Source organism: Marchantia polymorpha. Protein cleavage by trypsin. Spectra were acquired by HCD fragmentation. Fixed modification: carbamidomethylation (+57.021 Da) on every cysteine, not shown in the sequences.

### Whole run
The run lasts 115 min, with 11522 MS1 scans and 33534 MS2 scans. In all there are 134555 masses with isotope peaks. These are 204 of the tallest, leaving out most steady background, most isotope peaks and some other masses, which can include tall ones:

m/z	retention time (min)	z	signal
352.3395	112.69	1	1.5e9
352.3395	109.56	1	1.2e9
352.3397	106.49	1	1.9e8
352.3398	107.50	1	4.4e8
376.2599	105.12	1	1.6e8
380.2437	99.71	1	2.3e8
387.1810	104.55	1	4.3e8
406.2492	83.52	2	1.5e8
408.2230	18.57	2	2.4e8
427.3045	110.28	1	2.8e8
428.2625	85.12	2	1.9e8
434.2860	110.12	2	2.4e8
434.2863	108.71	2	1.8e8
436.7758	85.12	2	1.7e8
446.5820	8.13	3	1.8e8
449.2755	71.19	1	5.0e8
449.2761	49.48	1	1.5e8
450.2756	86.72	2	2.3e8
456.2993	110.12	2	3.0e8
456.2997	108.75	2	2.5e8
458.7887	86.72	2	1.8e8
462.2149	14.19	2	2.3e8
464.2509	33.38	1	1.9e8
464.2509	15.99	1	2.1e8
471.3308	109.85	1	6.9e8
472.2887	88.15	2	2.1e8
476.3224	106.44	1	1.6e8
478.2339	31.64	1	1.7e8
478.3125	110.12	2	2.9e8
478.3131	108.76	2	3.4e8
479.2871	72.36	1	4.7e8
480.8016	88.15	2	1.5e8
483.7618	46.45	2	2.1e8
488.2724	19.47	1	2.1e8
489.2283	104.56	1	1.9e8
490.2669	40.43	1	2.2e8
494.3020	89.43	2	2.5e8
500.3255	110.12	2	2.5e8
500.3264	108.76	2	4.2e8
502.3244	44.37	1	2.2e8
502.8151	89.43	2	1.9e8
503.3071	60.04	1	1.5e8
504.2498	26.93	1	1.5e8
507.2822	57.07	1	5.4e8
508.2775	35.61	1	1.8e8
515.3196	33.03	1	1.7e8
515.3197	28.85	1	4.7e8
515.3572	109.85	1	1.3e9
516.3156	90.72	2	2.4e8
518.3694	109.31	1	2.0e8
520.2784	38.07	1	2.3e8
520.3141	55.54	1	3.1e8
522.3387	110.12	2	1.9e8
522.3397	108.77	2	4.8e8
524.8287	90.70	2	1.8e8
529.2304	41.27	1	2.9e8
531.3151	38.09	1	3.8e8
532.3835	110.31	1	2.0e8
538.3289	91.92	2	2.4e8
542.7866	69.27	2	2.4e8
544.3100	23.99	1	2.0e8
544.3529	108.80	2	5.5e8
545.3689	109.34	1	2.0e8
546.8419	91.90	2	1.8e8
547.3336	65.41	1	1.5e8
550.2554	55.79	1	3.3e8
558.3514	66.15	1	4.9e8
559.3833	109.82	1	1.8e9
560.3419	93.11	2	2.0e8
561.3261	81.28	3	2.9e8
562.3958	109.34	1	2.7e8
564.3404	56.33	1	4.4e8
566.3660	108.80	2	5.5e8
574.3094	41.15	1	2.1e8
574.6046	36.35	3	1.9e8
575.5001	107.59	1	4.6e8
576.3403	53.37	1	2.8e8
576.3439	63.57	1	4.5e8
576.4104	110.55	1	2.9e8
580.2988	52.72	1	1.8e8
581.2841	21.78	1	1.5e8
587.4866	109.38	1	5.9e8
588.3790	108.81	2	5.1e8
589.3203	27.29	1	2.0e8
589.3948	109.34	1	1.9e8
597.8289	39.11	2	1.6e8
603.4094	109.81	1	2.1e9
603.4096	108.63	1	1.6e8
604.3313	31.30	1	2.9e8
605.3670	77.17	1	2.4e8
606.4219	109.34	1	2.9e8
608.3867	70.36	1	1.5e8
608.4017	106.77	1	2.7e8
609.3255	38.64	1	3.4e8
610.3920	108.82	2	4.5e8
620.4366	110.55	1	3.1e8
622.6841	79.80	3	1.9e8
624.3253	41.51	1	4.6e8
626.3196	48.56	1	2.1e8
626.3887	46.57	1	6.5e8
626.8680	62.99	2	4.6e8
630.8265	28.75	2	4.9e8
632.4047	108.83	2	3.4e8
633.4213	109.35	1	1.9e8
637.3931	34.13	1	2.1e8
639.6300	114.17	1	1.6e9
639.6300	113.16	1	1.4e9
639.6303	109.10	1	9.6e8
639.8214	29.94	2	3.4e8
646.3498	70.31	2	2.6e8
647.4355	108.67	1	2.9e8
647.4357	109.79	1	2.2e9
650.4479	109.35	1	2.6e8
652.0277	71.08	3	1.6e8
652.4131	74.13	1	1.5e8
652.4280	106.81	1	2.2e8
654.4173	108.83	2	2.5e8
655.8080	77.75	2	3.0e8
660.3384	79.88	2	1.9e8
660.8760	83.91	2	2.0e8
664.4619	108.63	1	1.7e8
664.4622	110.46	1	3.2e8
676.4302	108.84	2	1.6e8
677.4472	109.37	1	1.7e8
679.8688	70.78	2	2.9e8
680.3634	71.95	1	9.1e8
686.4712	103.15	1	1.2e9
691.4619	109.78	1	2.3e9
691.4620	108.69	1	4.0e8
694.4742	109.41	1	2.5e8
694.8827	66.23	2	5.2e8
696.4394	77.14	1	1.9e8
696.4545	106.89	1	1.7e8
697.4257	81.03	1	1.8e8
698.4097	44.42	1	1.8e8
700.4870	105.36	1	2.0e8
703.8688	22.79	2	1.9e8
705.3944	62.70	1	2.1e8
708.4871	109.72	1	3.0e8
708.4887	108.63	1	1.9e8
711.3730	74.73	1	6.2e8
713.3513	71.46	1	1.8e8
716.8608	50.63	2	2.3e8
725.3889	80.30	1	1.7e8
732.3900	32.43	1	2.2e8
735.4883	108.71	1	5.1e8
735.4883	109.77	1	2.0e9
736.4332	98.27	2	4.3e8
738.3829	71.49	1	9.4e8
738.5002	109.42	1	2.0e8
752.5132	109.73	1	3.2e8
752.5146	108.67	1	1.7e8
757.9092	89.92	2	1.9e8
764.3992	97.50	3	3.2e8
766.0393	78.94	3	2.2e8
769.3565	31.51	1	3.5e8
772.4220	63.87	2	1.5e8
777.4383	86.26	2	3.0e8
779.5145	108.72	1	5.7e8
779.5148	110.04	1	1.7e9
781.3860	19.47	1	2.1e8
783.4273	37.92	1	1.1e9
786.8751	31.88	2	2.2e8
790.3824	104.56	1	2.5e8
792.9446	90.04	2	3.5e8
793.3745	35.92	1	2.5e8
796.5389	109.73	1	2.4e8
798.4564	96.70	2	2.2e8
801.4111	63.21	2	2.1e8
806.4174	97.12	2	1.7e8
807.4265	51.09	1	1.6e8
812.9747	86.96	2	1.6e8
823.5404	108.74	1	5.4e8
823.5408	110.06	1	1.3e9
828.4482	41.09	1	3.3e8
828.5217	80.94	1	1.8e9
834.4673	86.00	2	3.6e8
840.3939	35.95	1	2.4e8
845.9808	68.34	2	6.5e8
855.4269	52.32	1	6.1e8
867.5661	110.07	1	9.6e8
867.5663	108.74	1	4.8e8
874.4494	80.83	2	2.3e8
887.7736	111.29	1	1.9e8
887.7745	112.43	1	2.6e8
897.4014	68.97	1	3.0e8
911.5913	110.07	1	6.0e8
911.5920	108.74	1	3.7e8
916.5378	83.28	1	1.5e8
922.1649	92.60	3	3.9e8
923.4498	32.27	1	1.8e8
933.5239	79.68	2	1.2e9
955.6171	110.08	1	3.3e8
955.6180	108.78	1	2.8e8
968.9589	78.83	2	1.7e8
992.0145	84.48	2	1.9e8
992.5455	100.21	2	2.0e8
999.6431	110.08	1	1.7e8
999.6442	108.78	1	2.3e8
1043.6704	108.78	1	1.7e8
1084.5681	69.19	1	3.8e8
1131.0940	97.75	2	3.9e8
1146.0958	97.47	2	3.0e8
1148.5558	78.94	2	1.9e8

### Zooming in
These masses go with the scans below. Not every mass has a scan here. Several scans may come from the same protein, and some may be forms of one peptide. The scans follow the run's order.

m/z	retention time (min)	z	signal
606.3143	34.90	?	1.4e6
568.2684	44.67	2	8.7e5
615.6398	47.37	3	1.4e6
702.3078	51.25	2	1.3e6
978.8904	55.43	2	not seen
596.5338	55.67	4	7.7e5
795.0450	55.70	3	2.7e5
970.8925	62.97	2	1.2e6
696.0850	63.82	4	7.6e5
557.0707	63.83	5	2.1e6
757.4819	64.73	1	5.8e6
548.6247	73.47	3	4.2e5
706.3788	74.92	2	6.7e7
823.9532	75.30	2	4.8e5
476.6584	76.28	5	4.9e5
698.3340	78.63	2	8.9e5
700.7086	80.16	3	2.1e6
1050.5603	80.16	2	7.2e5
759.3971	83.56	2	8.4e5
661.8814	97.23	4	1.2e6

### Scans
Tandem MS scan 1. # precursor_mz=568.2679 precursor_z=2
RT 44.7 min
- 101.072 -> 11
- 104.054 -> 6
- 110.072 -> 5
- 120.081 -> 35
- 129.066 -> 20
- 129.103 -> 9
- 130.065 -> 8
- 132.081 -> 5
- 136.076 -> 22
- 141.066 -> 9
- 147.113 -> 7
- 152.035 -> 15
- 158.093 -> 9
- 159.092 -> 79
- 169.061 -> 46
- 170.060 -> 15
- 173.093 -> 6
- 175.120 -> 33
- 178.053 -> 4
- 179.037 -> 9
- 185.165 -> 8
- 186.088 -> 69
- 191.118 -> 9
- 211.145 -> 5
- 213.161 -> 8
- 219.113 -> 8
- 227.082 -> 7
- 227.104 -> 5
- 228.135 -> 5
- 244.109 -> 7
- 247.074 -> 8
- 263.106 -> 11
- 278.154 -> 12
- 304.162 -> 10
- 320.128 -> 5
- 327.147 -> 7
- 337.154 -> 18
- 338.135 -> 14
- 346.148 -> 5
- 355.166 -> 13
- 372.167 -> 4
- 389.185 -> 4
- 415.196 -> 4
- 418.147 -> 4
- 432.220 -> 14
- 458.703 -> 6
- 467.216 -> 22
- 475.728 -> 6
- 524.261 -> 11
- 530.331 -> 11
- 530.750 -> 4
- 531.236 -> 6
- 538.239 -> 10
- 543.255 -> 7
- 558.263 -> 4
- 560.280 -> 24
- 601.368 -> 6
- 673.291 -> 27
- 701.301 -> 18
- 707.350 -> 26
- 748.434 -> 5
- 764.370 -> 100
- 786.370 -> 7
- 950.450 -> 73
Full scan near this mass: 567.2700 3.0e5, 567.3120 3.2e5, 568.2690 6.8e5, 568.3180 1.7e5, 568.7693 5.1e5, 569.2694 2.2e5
Explained peaks: 175.120 (y1+ +R) | 304.162 (y2+ +E) | 432.220 (y3+ +Q) | 560.280 (y4+ +Q) | 707.350 (y5+ +F) | 764.370 (y6+ +G) | 950.450 (y7+ +W) | 475.728 (y7++) | 186.088 (b2+ +GQ) | 372.167 (b3+ +W) | 415.196 (y3-NH3+) | 543.255 (y4-NH3+) | 467.216 (y7-NH3++) | 530.750 (y8-H2O++) | 169.061 (b2-NH3+) | 158.093 (a2+) | 244.109 (int. WG) | 101.072 (immonium Q) | 120.081 (immonium F) | 159.092 (immonium W)
Possible identities:
1. GQWGFQQER (99%)

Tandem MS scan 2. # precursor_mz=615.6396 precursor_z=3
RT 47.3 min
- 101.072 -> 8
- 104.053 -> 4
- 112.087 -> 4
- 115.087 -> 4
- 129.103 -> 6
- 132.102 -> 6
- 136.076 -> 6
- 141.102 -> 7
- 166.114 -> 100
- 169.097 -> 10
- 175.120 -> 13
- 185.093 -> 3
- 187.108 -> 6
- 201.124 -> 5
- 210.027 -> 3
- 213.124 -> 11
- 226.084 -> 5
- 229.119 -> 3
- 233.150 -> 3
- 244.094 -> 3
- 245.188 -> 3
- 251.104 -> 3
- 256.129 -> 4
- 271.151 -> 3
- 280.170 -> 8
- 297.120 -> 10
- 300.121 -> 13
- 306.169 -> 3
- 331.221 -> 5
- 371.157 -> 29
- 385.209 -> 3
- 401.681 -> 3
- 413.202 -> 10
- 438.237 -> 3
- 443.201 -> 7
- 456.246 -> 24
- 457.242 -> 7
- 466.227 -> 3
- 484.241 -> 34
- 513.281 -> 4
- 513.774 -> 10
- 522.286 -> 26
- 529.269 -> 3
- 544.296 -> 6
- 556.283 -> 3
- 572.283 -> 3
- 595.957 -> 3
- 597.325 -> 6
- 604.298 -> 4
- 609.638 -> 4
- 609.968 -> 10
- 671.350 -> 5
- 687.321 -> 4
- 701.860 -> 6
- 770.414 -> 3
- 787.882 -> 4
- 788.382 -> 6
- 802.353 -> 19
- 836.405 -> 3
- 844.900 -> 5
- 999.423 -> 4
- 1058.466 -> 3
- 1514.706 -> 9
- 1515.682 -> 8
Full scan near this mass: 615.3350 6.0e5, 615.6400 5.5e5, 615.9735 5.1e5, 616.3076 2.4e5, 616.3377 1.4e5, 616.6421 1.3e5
Explained peaks: 175.120 (y1+ +R) | 331.221 (y2+ +R) | 166.114 (y2++) | 280.170 (y4++ +LD) | 522.286 (y8++) | 701.860 (y11++ +LMD) | 787.882 (y13++ +GD) | 271.151 (b3+ +GGR) | 443.201 (b5+ +GD) | 556.283 (b6+ +L) | 687.321 (b7+ +M) | 802.353 (b8+ +D) | 401.681 (b8++) | 1058.466 (b10+ +QQ) | 1514.706 (b14+) | 671.350 (y5-NH3+) | 770.414 (y6-NH3+) | 513.281 (y8-H2O++) | 513.774 (y8-NH3++) | 609.638 (p-H2O+++) | 609.968 (p-NH3+++) | 201.124 (int. DL-CO) | 229.119 (int. DL) | 244.094 (int. DQ) | 101.072 (immonium Q) | 104.053 (immonium M) | 112.087 (immonium R-NH3) | 788.382 (y13++ 13C)
Possible identities:
1. GGRGDLMDQQVELDRR (99%)

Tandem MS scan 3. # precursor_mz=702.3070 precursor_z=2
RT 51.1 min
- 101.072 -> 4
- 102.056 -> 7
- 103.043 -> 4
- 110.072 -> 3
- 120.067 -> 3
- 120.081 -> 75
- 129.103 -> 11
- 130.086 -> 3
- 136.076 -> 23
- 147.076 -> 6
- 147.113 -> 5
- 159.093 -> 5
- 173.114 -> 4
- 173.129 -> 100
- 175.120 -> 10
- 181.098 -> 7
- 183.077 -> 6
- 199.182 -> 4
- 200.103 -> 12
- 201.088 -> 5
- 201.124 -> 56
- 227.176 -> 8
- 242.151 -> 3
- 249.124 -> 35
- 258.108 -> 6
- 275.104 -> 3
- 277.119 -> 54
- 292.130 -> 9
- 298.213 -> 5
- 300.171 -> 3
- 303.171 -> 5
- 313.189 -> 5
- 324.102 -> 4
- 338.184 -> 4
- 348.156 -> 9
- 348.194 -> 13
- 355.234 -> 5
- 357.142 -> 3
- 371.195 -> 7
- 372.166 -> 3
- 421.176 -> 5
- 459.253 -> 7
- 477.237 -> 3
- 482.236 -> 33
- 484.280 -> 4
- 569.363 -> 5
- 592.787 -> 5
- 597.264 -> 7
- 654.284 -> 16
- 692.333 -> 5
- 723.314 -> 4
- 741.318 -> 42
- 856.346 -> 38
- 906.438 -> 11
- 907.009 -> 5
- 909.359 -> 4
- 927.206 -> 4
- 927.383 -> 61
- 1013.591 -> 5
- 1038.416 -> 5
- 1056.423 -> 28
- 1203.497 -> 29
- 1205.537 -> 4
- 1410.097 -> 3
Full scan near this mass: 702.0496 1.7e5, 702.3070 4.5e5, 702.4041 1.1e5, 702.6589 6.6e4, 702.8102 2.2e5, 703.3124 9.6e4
Explained peaks: 175.120 (y1+ +R) | 338.184 (y2+ +Y) | 482.236 (y4+ +GS) | 597.264 (y5+ +D) | 654.284 (y6+ +G) | 741.318 (y7+ +S) | 856.346 (y8+ +D) | 927.383 (y9+ +A) | 1056.423 (y10+ +E) | 1203.497 (y11+ +F) | 201.124 (b2+ +SI) | 348.194 (b3+ +F) | 477.237 (b4+ +E) | 723.314 (y7-H2O+) | 1038.416 (y10-H2O+) | 173.129 (a2+) | 183.077 (int. EA-H2O) | 201.088 (int. EA) | 249.124 (int. FE-CO) | 277.119 (int. FE) | 348.156 (int. FEA) | 102.056 (immonium E) | 120.081 (immonium F) | 136.076 (immonium Y)
Possible identities:
1. SIFEADSGDGSYR (99%)

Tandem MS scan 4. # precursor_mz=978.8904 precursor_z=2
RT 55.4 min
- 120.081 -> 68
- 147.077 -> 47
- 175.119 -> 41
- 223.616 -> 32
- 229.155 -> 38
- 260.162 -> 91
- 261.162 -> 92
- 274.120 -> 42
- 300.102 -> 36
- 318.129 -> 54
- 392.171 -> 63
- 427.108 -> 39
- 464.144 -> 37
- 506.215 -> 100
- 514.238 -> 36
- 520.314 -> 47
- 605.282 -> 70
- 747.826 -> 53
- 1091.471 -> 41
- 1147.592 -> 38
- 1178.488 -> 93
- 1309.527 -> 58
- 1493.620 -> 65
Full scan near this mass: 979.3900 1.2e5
Explained peaks: 175.119 (y1+ +R) | 392.171 (y3+ +GC) | 506.215 (y4+ +N) | 605.282 (y5+ +V) | 1091.471 (y9+) | 1178.488 (y10+ +S) | 1309.527 (y11+ +M) | 1493.620 (y13+ +PS) | 464.144 (b4+) | 318.129 (y2-NH3+)
Possible identities:
1. DSM(ox)NPSMSEEDIVNGCR (98%)

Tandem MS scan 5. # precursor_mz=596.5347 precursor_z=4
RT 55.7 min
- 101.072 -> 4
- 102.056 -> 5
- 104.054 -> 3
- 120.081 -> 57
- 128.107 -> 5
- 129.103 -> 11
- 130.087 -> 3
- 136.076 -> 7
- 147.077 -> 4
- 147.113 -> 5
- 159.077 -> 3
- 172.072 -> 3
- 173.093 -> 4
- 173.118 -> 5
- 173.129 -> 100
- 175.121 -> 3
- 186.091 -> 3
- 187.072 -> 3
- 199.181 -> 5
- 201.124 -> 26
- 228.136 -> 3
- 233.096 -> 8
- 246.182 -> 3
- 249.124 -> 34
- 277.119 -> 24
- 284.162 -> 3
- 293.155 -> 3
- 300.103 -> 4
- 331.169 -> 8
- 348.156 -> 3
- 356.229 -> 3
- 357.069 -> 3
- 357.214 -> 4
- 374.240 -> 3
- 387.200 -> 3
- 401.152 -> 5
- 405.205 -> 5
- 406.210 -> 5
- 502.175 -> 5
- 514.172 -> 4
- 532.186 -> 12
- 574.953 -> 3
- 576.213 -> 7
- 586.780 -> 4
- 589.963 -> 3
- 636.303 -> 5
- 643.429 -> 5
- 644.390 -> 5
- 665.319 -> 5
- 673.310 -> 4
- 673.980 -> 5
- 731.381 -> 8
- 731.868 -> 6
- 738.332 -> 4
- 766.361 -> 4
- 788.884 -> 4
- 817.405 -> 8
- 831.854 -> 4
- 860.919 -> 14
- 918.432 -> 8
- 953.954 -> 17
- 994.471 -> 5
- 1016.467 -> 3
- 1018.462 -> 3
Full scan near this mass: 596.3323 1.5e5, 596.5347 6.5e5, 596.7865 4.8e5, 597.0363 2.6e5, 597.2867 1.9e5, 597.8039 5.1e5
Explained peaks: 147.113 (y1+ +K) | 246.182 (y2+ +V) | 374.240 (y3+ +Q) | 731.381 (y13++) | 788.884 (y14++ +D) | 817.405 (y15++ +G) | 860.919 (y16++ +S) | 918.432 (y17++ +D) | 953.954 (y18++ +A) | 636.303 (y18+++) | 1018.462 (y19++ +E) | 201.124 (b2+ +SI) | 129.103 (y1-H2O+) | 130.087 (y1-NH3+) | 356.229 (y3-H2O+) | 357.214 (y3-NH3+) | 173.129 (a2+) | 159.077 (int. AD-CO) | 187.072 (int. AD) | 228.136 (int. QV) | 249.124 (int. FE-CO) | 277.119 (int. FE) | 348.156 (int. FEA) | 101.072 (immonium Q) | 102.056 (immonium E) | 120.081 (immonium F) | 136.076 (immonium Y)
Possible identities:
1. SIFEADSGDGSYRHSSEAIQVK (99%)

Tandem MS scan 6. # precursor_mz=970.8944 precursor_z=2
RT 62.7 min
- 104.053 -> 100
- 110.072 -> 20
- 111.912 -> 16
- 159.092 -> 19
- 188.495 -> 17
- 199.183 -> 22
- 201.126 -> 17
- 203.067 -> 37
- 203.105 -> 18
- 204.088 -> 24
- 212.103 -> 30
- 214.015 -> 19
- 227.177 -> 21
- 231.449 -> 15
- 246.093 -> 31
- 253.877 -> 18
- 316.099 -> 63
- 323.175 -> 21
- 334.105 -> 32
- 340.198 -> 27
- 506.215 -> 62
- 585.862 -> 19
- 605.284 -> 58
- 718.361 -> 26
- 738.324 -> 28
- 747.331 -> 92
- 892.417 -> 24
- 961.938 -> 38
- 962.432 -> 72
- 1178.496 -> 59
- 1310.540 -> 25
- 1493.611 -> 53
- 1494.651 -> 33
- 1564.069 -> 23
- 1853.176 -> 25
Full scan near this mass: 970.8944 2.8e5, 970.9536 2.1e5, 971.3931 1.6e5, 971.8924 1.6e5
Against scan 4, this peptide measures about 15.99 Da lighter. Recurring here: that scan's y4+, y5+, y10+ and y13+.
Explained peaks: 506.215 (y4+) | 605.284 (y5+ +V) | 718.361 (y6+ +I) | 962.432 (y8+ +ED) | 1178.496 (y10+ +SE) | 1493.611 (y13+ +PSM) | 747.331 (y13++) | 203.067 (b2+ +DS) | 334.105 (b3+ +M) | 738.324 (y13-H2O++) | 316.099 (b3-H2O+) | 212.103 (int. NP) | 104.053 (immonium M)
Possible identities:
1. DSMNPSMSEEDIVNGCR (99%)

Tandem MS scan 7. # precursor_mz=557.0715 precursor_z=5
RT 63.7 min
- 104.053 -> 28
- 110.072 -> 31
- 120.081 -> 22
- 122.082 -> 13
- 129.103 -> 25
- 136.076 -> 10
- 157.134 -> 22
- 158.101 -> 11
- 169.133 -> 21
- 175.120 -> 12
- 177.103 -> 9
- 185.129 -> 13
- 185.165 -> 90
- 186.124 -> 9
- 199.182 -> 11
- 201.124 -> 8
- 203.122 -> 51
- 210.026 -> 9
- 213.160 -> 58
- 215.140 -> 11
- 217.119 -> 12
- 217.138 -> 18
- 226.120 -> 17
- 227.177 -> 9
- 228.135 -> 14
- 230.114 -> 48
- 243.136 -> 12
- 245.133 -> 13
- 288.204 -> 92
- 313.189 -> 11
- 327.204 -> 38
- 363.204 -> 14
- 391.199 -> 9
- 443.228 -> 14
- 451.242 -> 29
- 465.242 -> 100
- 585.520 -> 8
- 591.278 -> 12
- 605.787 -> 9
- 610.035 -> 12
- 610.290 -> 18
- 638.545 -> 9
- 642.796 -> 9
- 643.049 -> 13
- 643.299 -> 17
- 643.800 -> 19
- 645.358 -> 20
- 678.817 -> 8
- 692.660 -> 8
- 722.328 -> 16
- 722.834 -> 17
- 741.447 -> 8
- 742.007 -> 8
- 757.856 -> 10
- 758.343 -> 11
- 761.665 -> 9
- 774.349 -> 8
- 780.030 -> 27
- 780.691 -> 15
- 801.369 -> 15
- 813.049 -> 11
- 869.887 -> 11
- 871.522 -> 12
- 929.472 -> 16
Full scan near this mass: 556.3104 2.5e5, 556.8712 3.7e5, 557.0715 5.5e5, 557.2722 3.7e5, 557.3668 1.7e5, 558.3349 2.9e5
Explained peaks: 175.120 (y1+ +R) | 288.204 (y2+ +L) | 643.299 (y12++) | 678.817 (y13++ +A) | 722.328 (y14++ +S) | 757.856 (y15++ +A) | 801.369 (y16++ +S) | 869.887 (y17++ +H) | 692.660 (y20+++ +HSL) | 780.030 (y22+++ +DF) | 813.049 (y23+++ +V) | 213.160 (b2+ +VL) | 605.787 (y11-H2O++) | 185.165 (a2+) | 230.114 (int. ASA) | 104.053 (immonium M) | 110.072 (immonium H) | 120.081 (immonium F) | 643.800 (y12++ 13C) | 722.834 (y14++ 13C)
Possible identities:
1. VLMVDFHSLHSASAGGSRDDHSADLR selected as M+1 (99%)

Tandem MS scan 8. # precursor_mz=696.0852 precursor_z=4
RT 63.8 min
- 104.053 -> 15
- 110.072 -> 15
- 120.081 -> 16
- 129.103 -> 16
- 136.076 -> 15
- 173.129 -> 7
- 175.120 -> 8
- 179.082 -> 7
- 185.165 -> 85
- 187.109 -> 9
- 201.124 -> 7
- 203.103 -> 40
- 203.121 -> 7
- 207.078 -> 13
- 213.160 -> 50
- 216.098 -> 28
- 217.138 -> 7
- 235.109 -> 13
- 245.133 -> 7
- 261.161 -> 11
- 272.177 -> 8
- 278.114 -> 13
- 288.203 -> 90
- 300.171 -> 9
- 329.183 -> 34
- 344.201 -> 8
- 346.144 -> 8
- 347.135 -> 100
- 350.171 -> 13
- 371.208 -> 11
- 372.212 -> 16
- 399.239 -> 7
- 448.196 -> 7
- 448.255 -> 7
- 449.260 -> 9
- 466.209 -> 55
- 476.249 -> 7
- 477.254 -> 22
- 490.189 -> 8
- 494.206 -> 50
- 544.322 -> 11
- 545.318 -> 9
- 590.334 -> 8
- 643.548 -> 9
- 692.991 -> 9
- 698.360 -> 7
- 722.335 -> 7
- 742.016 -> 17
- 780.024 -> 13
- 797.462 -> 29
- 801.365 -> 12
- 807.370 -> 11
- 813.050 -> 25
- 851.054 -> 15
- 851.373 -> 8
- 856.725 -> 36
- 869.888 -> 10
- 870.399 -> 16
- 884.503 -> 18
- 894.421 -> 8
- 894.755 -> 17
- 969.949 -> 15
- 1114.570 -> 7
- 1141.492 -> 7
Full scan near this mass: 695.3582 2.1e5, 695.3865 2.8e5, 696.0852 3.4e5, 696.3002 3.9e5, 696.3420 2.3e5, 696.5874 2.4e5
Explained peaks: 175.120 (y1+ +R) | 288.203 (y2+ +L) | 698.360 (y6+) | 722.335 (y14++) | 801.365 (y16++ +SA) | 869.888 (y17++ +H) | 969.949 (y19++ +SL) | 780.024 (y22+++ +DFH) | 813.050 (y23+++ +V) | 856.725 (y24+++ +M) | 894.421 (y25+++ +L) | 213.160 (b2+ +VL) | 344.201 (b3+ +M) | 185.165 (a2+) | 216.098 (int. SAG) | 346.144 (int. MVD) | 104.053 (immonium M) | 110.072 (immonium H) | 120.081 (immonium F) | 894.755 (y25+++ 13C)
Possible identities:
1. VLMVDFHSLHSASAGGSRDDHSADLR selected as M+1 (90%)

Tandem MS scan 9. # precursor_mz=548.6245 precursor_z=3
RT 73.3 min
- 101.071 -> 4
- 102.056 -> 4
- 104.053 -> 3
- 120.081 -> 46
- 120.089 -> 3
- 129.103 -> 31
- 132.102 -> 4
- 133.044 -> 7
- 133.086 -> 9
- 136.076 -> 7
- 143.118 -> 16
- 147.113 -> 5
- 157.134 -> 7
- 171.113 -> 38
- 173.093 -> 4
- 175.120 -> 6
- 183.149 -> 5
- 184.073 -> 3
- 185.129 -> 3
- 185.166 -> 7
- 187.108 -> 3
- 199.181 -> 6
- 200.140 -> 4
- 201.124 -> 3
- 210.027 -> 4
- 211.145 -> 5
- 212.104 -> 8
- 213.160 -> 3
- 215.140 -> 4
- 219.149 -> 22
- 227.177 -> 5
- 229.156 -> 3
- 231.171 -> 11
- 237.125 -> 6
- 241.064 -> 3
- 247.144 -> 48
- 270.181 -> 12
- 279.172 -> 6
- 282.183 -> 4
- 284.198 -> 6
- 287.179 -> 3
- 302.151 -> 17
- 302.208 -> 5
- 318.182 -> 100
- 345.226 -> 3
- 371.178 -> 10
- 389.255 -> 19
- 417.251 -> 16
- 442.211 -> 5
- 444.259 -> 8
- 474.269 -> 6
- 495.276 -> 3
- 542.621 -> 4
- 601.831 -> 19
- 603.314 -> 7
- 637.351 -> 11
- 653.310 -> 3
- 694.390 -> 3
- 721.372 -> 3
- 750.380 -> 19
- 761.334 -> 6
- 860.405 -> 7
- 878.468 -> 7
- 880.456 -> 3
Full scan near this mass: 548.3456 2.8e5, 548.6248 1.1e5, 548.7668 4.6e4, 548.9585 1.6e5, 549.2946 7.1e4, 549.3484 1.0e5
Explained peaks: 175.120 (y1+ +R) | 345.226 (y3+ +LG) | 474.269 (y4+ +E) | 603.314 (y5+ +E) | 750.380 (y6+ +F) | 878.468 (y7+ +K) | 601.831 (y10++ +PNI) | 637.351 (y11++ +A) | 371.178 (b3+ +CPL) | 442.211 (b4+ +A) | 653.310 (b6+ +PN) | 133.044 (a1+) | 542.621 (p-H2O+++) | 282.183 (int. PLA) | 389.255 (int. IKF) | 102.056 (immonium E) | 120.081 (immonium F)
Possible identities:
1. CPLAPNIKFEELGR (99%)

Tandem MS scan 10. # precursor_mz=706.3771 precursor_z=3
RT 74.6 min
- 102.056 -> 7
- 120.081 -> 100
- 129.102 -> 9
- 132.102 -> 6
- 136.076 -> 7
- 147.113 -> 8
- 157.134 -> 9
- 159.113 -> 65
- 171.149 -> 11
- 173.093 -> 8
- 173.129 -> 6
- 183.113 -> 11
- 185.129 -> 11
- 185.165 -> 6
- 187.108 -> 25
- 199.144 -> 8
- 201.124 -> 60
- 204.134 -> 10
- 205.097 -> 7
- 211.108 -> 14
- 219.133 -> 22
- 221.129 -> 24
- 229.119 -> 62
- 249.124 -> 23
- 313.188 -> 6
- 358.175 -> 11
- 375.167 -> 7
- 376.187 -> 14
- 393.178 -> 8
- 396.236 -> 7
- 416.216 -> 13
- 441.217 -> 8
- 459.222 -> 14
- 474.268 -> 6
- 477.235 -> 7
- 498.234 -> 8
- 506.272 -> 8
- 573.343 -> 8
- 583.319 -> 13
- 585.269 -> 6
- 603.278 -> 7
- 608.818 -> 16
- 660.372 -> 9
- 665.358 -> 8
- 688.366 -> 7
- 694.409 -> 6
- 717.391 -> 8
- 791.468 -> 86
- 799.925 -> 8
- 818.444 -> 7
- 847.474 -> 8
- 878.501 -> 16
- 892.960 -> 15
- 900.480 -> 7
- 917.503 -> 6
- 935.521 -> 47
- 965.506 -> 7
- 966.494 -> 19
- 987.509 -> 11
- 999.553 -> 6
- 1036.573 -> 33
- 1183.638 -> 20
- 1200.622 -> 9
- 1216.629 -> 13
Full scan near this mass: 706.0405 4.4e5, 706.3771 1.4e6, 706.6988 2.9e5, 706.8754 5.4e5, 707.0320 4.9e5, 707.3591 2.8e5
Explained peaks: 147.113 (y1+ +K) | 1216.629 (y10+) | 608.818 (y10++) | 665.358 (y11++ +L) | 892.960 (y15++) | 966.494 (y16++ +M(ox)) | 185.129 (b2+ +IA) | 900.480 (b8+) | 129.102 (y1-H2O+) | 987.509 (y8-NH3+) | 157.134 (a2+) | 102.056 (immonium E)
Possible identities:
1. IAM(ox)EQVVLPDEQKDMLLK selected as M+1 (40%)
2. something else (60%)

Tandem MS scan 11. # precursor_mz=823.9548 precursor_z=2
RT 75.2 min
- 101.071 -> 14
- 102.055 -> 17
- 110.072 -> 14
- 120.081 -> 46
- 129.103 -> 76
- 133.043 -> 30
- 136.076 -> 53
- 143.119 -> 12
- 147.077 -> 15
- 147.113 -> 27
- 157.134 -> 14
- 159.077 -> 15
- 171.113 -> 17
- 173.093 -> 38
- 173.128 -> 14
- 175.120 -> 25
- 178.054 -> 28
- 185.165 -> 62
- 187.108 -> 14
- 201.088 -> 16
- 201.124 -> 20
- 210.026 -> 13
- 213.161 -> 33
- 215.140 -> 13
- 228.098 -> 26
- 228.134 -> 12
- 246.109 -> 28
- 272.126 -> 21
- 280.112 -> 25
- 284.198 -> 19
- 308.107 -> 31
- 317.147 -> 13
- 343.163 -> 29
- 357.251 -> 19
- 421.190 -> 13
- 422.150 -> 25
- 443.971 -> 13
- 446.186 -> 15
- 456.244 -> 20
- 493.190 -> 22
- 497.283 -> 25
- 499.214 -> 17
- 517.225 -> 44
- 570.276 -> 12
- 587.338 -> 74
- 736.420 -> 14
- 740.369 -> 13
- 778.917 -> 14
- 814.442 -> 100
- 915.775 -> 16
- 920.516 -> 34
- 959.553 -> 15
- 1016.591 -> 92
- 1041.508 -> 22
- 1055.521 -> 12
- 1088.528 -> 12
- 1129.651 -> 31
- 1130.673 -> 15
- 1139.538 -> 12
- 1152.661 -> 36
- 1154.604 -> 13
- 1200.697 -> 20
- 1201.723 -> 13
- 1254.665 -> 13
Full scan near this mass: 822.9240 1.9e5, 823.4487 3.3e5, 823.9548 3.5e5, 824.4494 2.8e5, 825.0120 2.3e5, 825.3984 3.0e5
Explained peaks: 147.113 (y1+ +K) | 357.251 (y3+ +PL) | 1016.591 (y9+) | 736.420 (y14++) | 246.109 (b3+ +SSA) | 317.147 (b4+ +A) | 446.186 (b5+ +E) | 517.225 (b6+ +A) | 129.103 (y1-H2O+) | 228.098 (b3-H2O+) | 499.214 (b6-H2O+) | 147.077 (a2+) | 814.442 (p-H2O++) | 272.126 (int. AAE) | 343.163 (int. AAEA) | 102.055 (immonium E) | 120.081 (immonium F)
Possible identities:
1. SSAAEAIGFELGRPLK selected as M+1 (99%)

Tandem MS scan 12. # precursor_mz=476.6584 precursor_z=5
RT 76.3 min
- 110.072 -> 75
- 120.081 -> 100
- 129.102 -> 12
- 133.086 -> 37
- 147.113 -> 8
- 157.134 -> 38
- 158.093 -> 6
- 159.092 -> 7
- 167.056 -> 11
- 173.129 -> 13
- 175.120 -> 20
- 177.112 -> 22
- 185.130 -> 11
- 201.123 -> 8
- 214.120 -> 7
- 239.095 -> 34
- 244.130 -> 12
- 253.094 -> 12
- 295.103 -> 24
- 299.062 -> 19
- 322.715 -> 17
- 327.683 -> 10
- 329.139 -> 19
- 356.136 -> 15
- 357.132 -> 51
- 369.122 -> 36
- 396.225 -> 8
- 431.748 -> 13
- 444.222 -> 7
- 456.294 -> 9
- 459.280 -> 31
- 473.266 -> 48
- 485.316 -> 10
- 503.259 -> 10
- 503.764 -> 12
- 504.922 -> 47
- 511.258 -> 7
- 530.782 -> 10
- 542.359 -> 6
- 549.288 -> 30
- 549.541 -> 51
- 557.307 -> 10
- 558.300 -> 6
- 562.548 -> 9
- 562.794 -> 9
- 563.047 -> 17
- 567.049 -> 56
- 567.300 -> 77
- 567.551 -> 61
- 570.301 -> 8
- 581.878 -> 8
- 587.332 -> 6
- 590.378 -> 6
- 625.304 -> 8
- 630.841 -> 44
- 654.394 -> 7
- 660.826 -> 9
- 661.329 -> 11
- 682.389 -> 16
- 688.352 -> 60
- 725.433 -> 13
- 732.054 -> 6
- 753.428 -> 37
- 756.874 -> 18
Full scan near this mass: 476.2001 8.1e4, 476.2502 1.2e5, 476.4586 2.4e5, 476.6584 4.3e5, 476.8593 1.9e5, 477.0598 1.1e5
Explained peaks: 175.120 (y1+ +R) | 322.715 (y5++) | 473.266 (y7++ +WD) | 530.782 (y8++ +D) | 587.332 (y9++ +I) | 630.841 (y10++ +S) | 688.352 (y11++ +D) | 756.874 (y12++ +H) | 504.922 (y12+++) | 570.301 (y14+++ +PV) | 732.054 (y18+++) | 185.130 (b2+ +LA) | 557.307 (b5+ +SER) | 158.093 (y1-NH3+) | 157.134 (a2+) | 444.222 (int. ASER) | 110.072 (immonium H) | 159.092 (immonium W)
Possible identities:
1. LASERLPVHDSIDWDRISLR selected as M+1 (99%)

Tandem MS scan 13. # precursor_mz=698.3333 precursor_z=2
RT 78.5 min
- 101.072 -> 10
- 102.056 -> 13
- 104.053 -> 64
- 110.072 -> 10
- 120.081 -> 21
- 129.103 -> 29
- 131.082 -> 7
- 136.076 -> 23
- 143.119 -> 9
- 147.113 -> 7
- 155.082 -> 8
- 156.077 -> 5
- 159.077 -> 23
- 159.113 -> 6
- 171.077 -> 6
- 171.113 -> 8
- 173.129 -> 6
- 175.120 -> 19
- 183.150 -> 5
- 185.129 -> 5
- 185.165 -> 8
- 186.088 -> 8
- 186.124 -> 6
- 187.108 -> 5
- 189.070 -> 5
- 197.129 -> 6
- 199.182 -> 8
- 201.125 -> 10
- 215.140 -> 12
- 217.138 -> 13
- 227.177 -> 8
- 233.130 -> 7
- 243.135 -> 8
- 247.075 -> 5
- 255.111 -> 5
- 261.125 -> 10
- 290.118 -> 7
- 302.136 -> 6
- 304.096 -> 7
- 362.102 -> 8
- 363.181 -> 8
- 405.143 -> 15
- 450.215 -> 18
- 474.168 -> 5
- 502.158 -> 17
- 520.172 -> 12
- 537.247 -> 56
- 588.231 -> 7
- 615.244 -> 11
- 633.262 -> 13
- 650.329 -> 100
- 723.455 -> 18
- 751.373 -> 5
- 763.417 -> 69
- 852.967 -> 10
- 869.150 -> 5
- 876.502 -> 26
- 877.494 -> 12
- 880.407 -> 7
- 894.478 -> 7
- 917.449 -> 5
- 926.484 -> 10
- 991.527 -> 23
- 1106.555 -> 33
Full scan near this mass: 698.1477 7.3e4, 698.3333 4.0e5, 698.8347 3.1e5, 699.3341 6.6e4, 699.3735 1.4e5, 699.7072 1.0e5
Explained peaks: 175.120 (y1+ +R) | 363.181 (y3+ +GM) | 450.215 (y4+ +S) | 537.247 (y5+ +S) | 650.329 (y6+ +L) | 763.417 (y7+ +I) | 876.502 (y8+ +L) | 991.527 (y9+ +D) | 1106.555 (y10+ +D) | 159.077 (b2+ +TG) | 290.118 (b3+ +M) | 405.143 (b4+ +D) | 520.172 (b5+ +D) | 633.262 (b6+ +L) | 502.158 (b5-H2O+) | 615.244 (b6-H2O+) | 131.082 (a2+) | 173.129 (int. LS-CO) | 189.070 (int. GM) | 199.182 (int. LI-CO) | 201.125 (int. LS) | 227.177 (int. LI) | 247.075 (int. MD) | 304.096 (int. GMD) | 362.102 (int. MDD) | 104.053 (immonium M)
Possible identities:
1. TGMDDLILSSGMR (99%)

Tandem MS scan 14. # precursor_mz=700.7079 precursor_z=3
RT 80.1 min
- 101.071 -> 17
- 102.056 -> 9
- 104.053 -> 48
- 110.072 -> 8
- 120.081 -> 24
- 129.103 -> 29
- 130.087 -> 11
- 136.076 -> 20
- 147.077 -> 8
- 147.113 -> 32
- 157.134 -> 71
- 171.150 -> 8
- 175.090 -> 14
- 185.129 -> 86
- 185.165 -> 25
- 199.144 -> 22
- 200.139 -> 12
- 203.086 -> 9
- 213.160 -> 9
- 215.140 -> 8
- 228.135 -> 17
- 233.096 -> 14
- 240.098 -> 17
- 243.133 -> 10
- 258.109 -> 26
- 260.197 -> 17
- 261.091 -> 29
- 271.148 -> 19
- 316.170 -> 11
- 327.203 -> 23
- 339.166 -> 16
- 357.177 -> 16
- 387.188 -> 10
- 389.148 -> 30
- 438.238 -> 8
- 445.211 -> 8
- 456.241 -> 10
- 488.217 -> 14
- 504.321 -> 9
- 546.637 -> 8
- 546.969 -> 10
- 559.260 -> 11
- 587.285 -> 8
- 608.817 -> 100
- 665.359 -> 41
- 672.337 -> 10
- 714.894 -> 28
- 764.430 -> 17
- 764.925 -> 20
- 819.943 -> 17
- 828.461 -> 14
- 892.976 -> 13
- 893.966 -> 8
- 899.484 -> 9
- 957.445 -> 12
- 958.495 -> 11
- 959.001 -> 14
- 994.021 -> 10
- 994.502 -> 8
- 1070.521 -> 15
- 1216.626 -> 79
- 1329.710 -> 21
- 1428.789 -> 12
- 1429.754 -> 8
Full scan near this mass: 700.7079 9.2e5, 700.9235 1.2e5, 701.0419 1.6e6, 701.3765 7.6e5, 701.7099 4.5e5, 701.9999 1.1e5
Explained peaks: 147.113 (y1+ +K) | 260.197 (y2+ +L) | 504.321 (y4+ +ML) | 1216.626 (y10+) | 608.817 (y10++) | 1329.710 (y11+ +L) | 665.359 (y11++) | 1428.789 (y12+ +V) | 714.894 (y12++) | 764.430 (y13++ +V) | 828.461 (y14++ +Q) | 892.976 (y15++ +E) | 958.495 (y16++ +M) | 994.021 (y17++ +A) | 185.129 (b2+ +IA) | 316.170 (b3+ +M) | 445.211 (b4+ +E) | 672.337 (b6+ +QV) | 129.103 (y1-H2O+) | 130.087 (y1-NH3+) | 819.943 (y14-NH3++) | 157.134 (a2+) | 171.150 (int. VV-CO) | 175.090 (int. AM-CO) | 185.165 (int. VL-CO) | 199.144 (int. VV) | 200.139 (int. QV-CO) | 203.086 (int. AM) | 213.160 (int. VL) | 228.135 (int. QV) | 233.096 (int. ME-CO) | 240.098 (int. EQ-H2O) | 258.109 (int. EQ) | 261.091 (int. ME) | 327.203 (int. QVV) | 339.166 (int. EQV-H2O) | 357.177 (int. EQV) | 389.148 (int. MEQ) | 488.217 (int. MEQV) | 101.071 (immonium Q) | 102.056 (immonium E) | 104.053 (immonium M) | 764.925 (y13++ 13C) | 959.001 (y16++ 13C)
Possible identities:
1. IAMEQVVLPDEQKDMLLK (99%)

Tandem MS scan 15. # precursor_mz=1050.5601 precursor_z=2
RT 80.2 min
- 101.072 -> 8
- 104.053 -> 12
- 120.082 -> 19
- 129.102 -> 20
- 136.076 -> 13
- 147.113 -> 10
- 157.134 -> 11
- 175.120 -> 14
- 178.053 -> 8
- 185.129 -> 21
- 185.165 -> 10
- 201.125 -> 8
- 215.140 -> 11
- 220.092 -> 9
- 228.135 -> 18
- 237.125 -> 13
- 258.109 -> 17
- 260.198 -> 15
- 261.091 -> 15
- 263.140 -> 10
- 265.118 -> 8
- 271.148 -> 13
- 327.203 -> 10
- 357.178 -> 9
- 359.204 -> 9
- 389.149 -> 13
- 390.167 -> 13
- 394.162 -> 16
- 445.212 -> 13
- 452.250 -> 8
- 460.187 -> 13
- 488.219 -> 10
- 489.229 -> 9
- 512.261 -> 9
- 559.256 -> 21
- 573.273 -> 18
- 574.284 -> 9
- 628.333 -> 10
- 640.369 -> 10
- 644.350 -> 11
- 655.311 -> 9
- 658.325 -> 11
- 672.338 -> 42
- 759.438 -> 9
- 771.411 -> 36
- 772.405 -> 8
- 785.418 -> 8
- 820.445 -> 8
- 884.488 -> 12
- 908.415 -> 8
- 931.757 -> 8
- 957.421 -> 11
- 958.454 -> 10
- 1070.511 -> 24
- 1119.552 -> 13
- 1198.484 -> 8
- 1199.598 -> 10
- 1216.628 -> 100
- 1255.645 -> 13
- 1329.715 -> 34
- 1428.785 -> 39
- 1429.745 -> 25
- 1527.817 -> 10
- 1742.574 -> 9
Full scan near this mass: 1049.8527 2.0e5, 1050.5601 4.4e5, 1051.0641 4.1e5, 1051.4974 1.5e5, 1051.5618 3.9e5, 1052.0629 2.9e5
Same neutral mass as scan 14, in a different charge state and at about the same time. The peaks in common include scan 14's b2+, b4+, b6+, y1+, y2+, y10+, y11+ and y12+.
Explained peaks: 147.113 (y1+ +K) | 260.198 (y2+ +L) | 1216.628 (y10+) | 1329.715 (y11+ +L) | 1428.785 (y12+ +V) | 185.129 (b2+ +IA) | 445.212 (b4+ +ME) | 573.273 (b5+ +Q) | 672.338 (b6+ +V) | 771.411 (b7+ +V) | 884.488 (b8+ +L) | 129.102 (y1-H2O+) | 1199.598 (y10-NH3+) | 655.311 (b6-NH3+) | 157.134 (a2+) | 644.350 (a6+) | 228.135 (int. QV) | 258.109 (int. EQ) | 261.091 (int. ME) | 327.203 (int. QVV) | 357.178 (int. EQV) | 389.149 (int. MEQ) | 460.187 (int. AMEQ) | 488.219 (int. MEQV) | 101.072 (immonium Q) | 104.053 (immonium M)
Possible identities:
1. IAMEQVVLPDEQKDMLLK (99%)

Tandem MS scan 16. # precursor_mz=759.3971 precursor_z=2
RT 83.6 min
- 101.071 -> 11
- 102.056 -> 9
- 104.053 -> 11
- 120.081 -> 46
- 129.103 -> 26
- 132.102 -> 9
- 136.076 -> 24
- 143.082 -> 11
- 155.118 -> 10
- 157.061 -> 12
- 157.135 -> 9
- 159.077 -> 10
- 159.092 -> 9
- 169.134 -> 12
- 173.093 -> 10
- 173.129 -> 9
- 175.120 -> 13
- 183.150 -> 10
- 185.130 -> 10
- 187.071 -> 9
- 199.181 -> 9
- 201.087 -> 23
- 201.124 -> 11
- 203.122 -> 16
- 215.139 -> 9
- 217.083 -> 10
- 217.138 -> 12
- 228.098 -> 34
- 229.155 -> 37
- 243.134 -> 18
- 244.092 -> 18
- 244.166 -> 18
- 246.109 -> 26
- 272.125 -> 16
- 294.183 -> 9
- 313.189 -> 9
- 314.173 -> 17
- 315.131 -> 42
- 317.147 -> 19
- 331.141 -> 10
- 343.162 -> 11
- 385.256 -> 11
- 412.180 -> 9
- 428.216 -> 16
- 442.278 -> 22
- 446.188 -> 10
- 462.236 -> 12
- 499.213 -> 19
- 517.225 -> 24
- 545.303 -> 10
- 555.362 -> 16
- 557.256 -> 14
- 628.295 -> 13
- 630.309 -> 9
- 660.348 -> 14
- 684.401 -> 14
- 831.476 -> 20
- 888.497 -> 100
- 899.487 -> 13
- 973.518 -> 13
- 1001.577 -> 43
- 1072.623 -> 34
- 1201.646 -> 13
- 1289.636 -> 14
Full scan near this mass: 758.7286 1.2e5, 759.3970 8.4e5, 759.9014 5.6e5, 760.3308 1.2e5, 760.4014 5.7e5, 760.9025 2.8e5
Explained peaks: 132.102 (y1+ +L) | 229.155 (y2+ +P) | 385.256 (y3+ +R) | 442.278 (y4+ +G) | 555.362 (y5+ +L) | 684.401 (y6+ +E) | 831.476 (y7+ +F) | 888.497 (y8+ +G) | 1001.577 (y9+ +I) | 1072.623 (y10+ +A) | 1201.646 (y11+ +E) | 246.109 (b3+ +SSA) | 317.147 (b4+ +A) | 446.188 (b5+ +E) | 517.225 (b6+ +A) | 630.309 (b7+ +I) | 1289.636 (b13+) | 157.061 (b2-H2O+) | 228.098 (b3-H2O+) | 499.213 (b6-H2O+) | 143.082 (int. AA) | 157.135 (int. AI-CO) | 159.077 (int. SA) | 173.093 (int. AE-CO) | 185.130 (int. AI) | 201.087 (int. AE) | 215.139 (int. EL-CO) | 243.134 (int. EL) | 272.125 (int. AAE) | 314.173 (int. EAI) | 343.162 (int. AAEA) | 102.056 (immonium E) | 120.081 (immonium F)
Possible identities:
1. SSAAEAIGFELGRPL (90%)

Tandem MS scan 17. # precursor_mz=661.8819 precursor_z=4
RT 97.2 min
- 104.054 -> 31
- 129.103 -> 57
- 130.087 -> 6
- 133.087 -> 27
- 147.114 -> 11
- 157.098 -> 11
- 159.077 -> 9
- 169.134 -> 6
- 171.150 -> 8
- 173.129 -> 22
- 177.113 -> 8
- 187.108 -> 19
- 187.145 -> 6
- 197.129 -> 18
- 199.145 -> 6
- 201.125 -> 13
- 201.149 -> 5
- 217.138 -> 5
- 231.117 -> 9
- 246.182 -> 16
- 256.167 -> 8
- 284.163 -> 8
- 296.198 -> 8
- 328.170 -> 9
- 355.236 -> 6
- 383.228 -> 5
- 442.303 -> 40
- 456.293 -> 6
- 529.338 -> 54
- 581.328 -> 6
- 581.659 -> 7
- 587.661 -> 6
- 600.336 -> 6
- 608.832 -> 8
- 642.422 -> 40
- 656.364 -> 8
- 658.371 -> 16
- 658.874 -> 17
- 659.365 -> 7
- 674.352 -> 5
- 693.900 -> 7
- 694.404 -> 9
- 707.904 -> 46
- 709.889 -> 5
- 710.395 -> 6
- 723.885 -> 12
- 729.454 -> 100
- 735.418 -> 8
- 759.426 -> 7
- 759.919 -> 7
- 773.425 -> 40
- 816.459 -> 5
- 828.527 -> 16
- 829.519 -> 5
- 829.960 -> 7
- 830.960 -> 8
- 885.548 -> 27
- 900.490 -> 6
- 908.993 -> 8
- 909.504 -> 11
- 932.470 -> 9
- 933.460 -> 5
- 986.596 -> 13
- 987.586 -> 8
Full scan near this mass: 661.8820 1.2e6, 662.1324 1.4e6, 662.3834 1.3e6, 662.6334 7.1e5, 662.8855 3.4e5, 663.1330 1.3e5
Explained peaks: 147.114 (y1+ +K) | 246.182 (y2+ +V) | 173.129 (y3++ +V) | 442.303 (y4+ +P) | 529.338 (y5+ +S) | 642.422 (y6+ +I) | 729.454 (y7+ +S) | 828.527 (y8+ +V) | 885.548 (y9+ +G) | 986.596 (y10+ +T) | 656.364 (b6+) | 932.470 (b8+ +FE) | 608.832 (b11++ +KGV) | 658.371 (b12++ +V) | 707.904 (b13++ +V) | 773.425 (b14++ +M) | 829.960 (b15++ +L) | 908.993 (b17++ +TG) | 129.103 (y1-H2O+) | 130.087 (y1-NH3+) | 256.167 (y5-H2O++) | 900.490 (b17-NH3++) | 157.098 (int. GV) | 159.077 (int. TG) | 169.134 (int. PV-CO) | 171.150 (int. VV-CO) | 187.108 (int. VS) | 197.129 (int. PV) | 199.145 (int. VV) | 201.125 (int. SI) | 231.117 (int. VM) | 284.163 (int. SPV) | 296.198 (int. PVV) | 355.236 (int. GVVV) | 383.228 (int. SPVV) | 104.054 (immonium M) | 658.874 (b12++ 13C)
Possible identities:
1. KLGLDEFEKGVVVMLTGVSISPVVK (99%)

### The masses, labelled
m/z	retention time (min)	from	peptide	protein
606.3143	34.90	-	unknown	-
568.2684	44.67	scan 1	GQWGFQQER	AAA+ ATPase domain-containing protein (A0A176W7G6)
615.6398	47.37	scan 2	GGRGDLMDQQVELDRR	AAA+ ATPase domain-containing protein (A0A176W7G6)
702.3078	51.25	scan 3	SIFEADSGDGSYR	AAA+ ATPase domain-containing protein (A0A176W7G6)
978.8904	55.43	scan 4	DSM(ox)NPSMSEEDIVNGCR	AAA+ ATPase domain-containing protein (A0A176W7G6)
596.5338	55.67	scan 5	SIFEADSGDGSYRHSSEAIQVK	AAA+ ATPase domain-containing protein (A0A176W7G6)
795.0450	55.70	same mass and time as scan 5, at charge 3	SIFEADSGDGSYRHSSEAIQVK	AAA+ ATPase domain-containing protein (A0A176W7G6)
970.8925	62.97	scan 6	DSMNPSMSEEDIVNGCR	AAA+ ATPase domain-containing protein (A0A176W7G6)
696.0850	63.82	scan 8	VLMVDFHSLHSASAGGSRDDHSADLR selected as M+1	AAA+ ATPase domain-containing protein (A0A176W7G6)
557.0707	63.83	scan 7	VLMVDFHSLHSASAGGSRDDHSADLR selected as M+1	AAA+ ATPase domain-containing protein (A0A176W7G6)
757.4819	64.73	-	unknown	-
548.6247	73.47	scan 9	CPLAPNIKFEELGR	AAA+ ATPase domain-containing protein (A0A176W7G6)
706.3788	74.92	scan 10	IAM(ox)EQVVLPDEQKDMLLK selected as M+1 (only a guess)	AAA+ ATPase domain-containing protein (A0A176W7G6), if the peptide is right
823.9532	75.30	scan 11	SSAAEAIGFELGRPLK selected as M+1	AAA+ ATPase domain-containing protein (A0A176W7G6)
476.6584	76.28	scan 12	LASERLPVHDSIDWDRISLR selected as M+1	AAA+ ATPase domain-containing protein (A0A176W7G6)
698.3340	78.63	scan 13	TGMDDLILSSGMR	AAA+ ATPase domain-containing protein (A0A176W7G6)
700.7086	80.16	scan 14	IAMEQVVLPDEQKDMLLK	AAA+ ATPase domain-containing protein (A0A176W7G6)
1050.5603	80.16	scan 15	IAMEQVVLPDEQKDMLLK	AAA+ ATPase domain-containing protein (A0A176W7G6)
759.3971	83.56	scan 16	SSAAEAIGFELGRPL	AAA+ ATPase domain-containing protein (A0A176W7G6)
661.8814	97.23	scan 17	KLGLDEFEKGVVVMLTGVSISPVVK	AAA+ ATPase domain-containing protein (A0A176W7G6)

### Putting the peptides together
- Scans 1, 2, 3, 4, 5, 6, 7, 8, 9, 11, 12, 13, 14, 15, 16 and 17: 13 peptides of AAA+ ATPase domain-containing protein (AXG93_146s1020, A0A176W7G6). These scans cover residues 530-576, 618-633, 659-676, 730-755, 840-859, 882-898, 918-930, 948-956, 972-987 and 1114-1127 of its 1186 residues. Scan 10 may belong here too.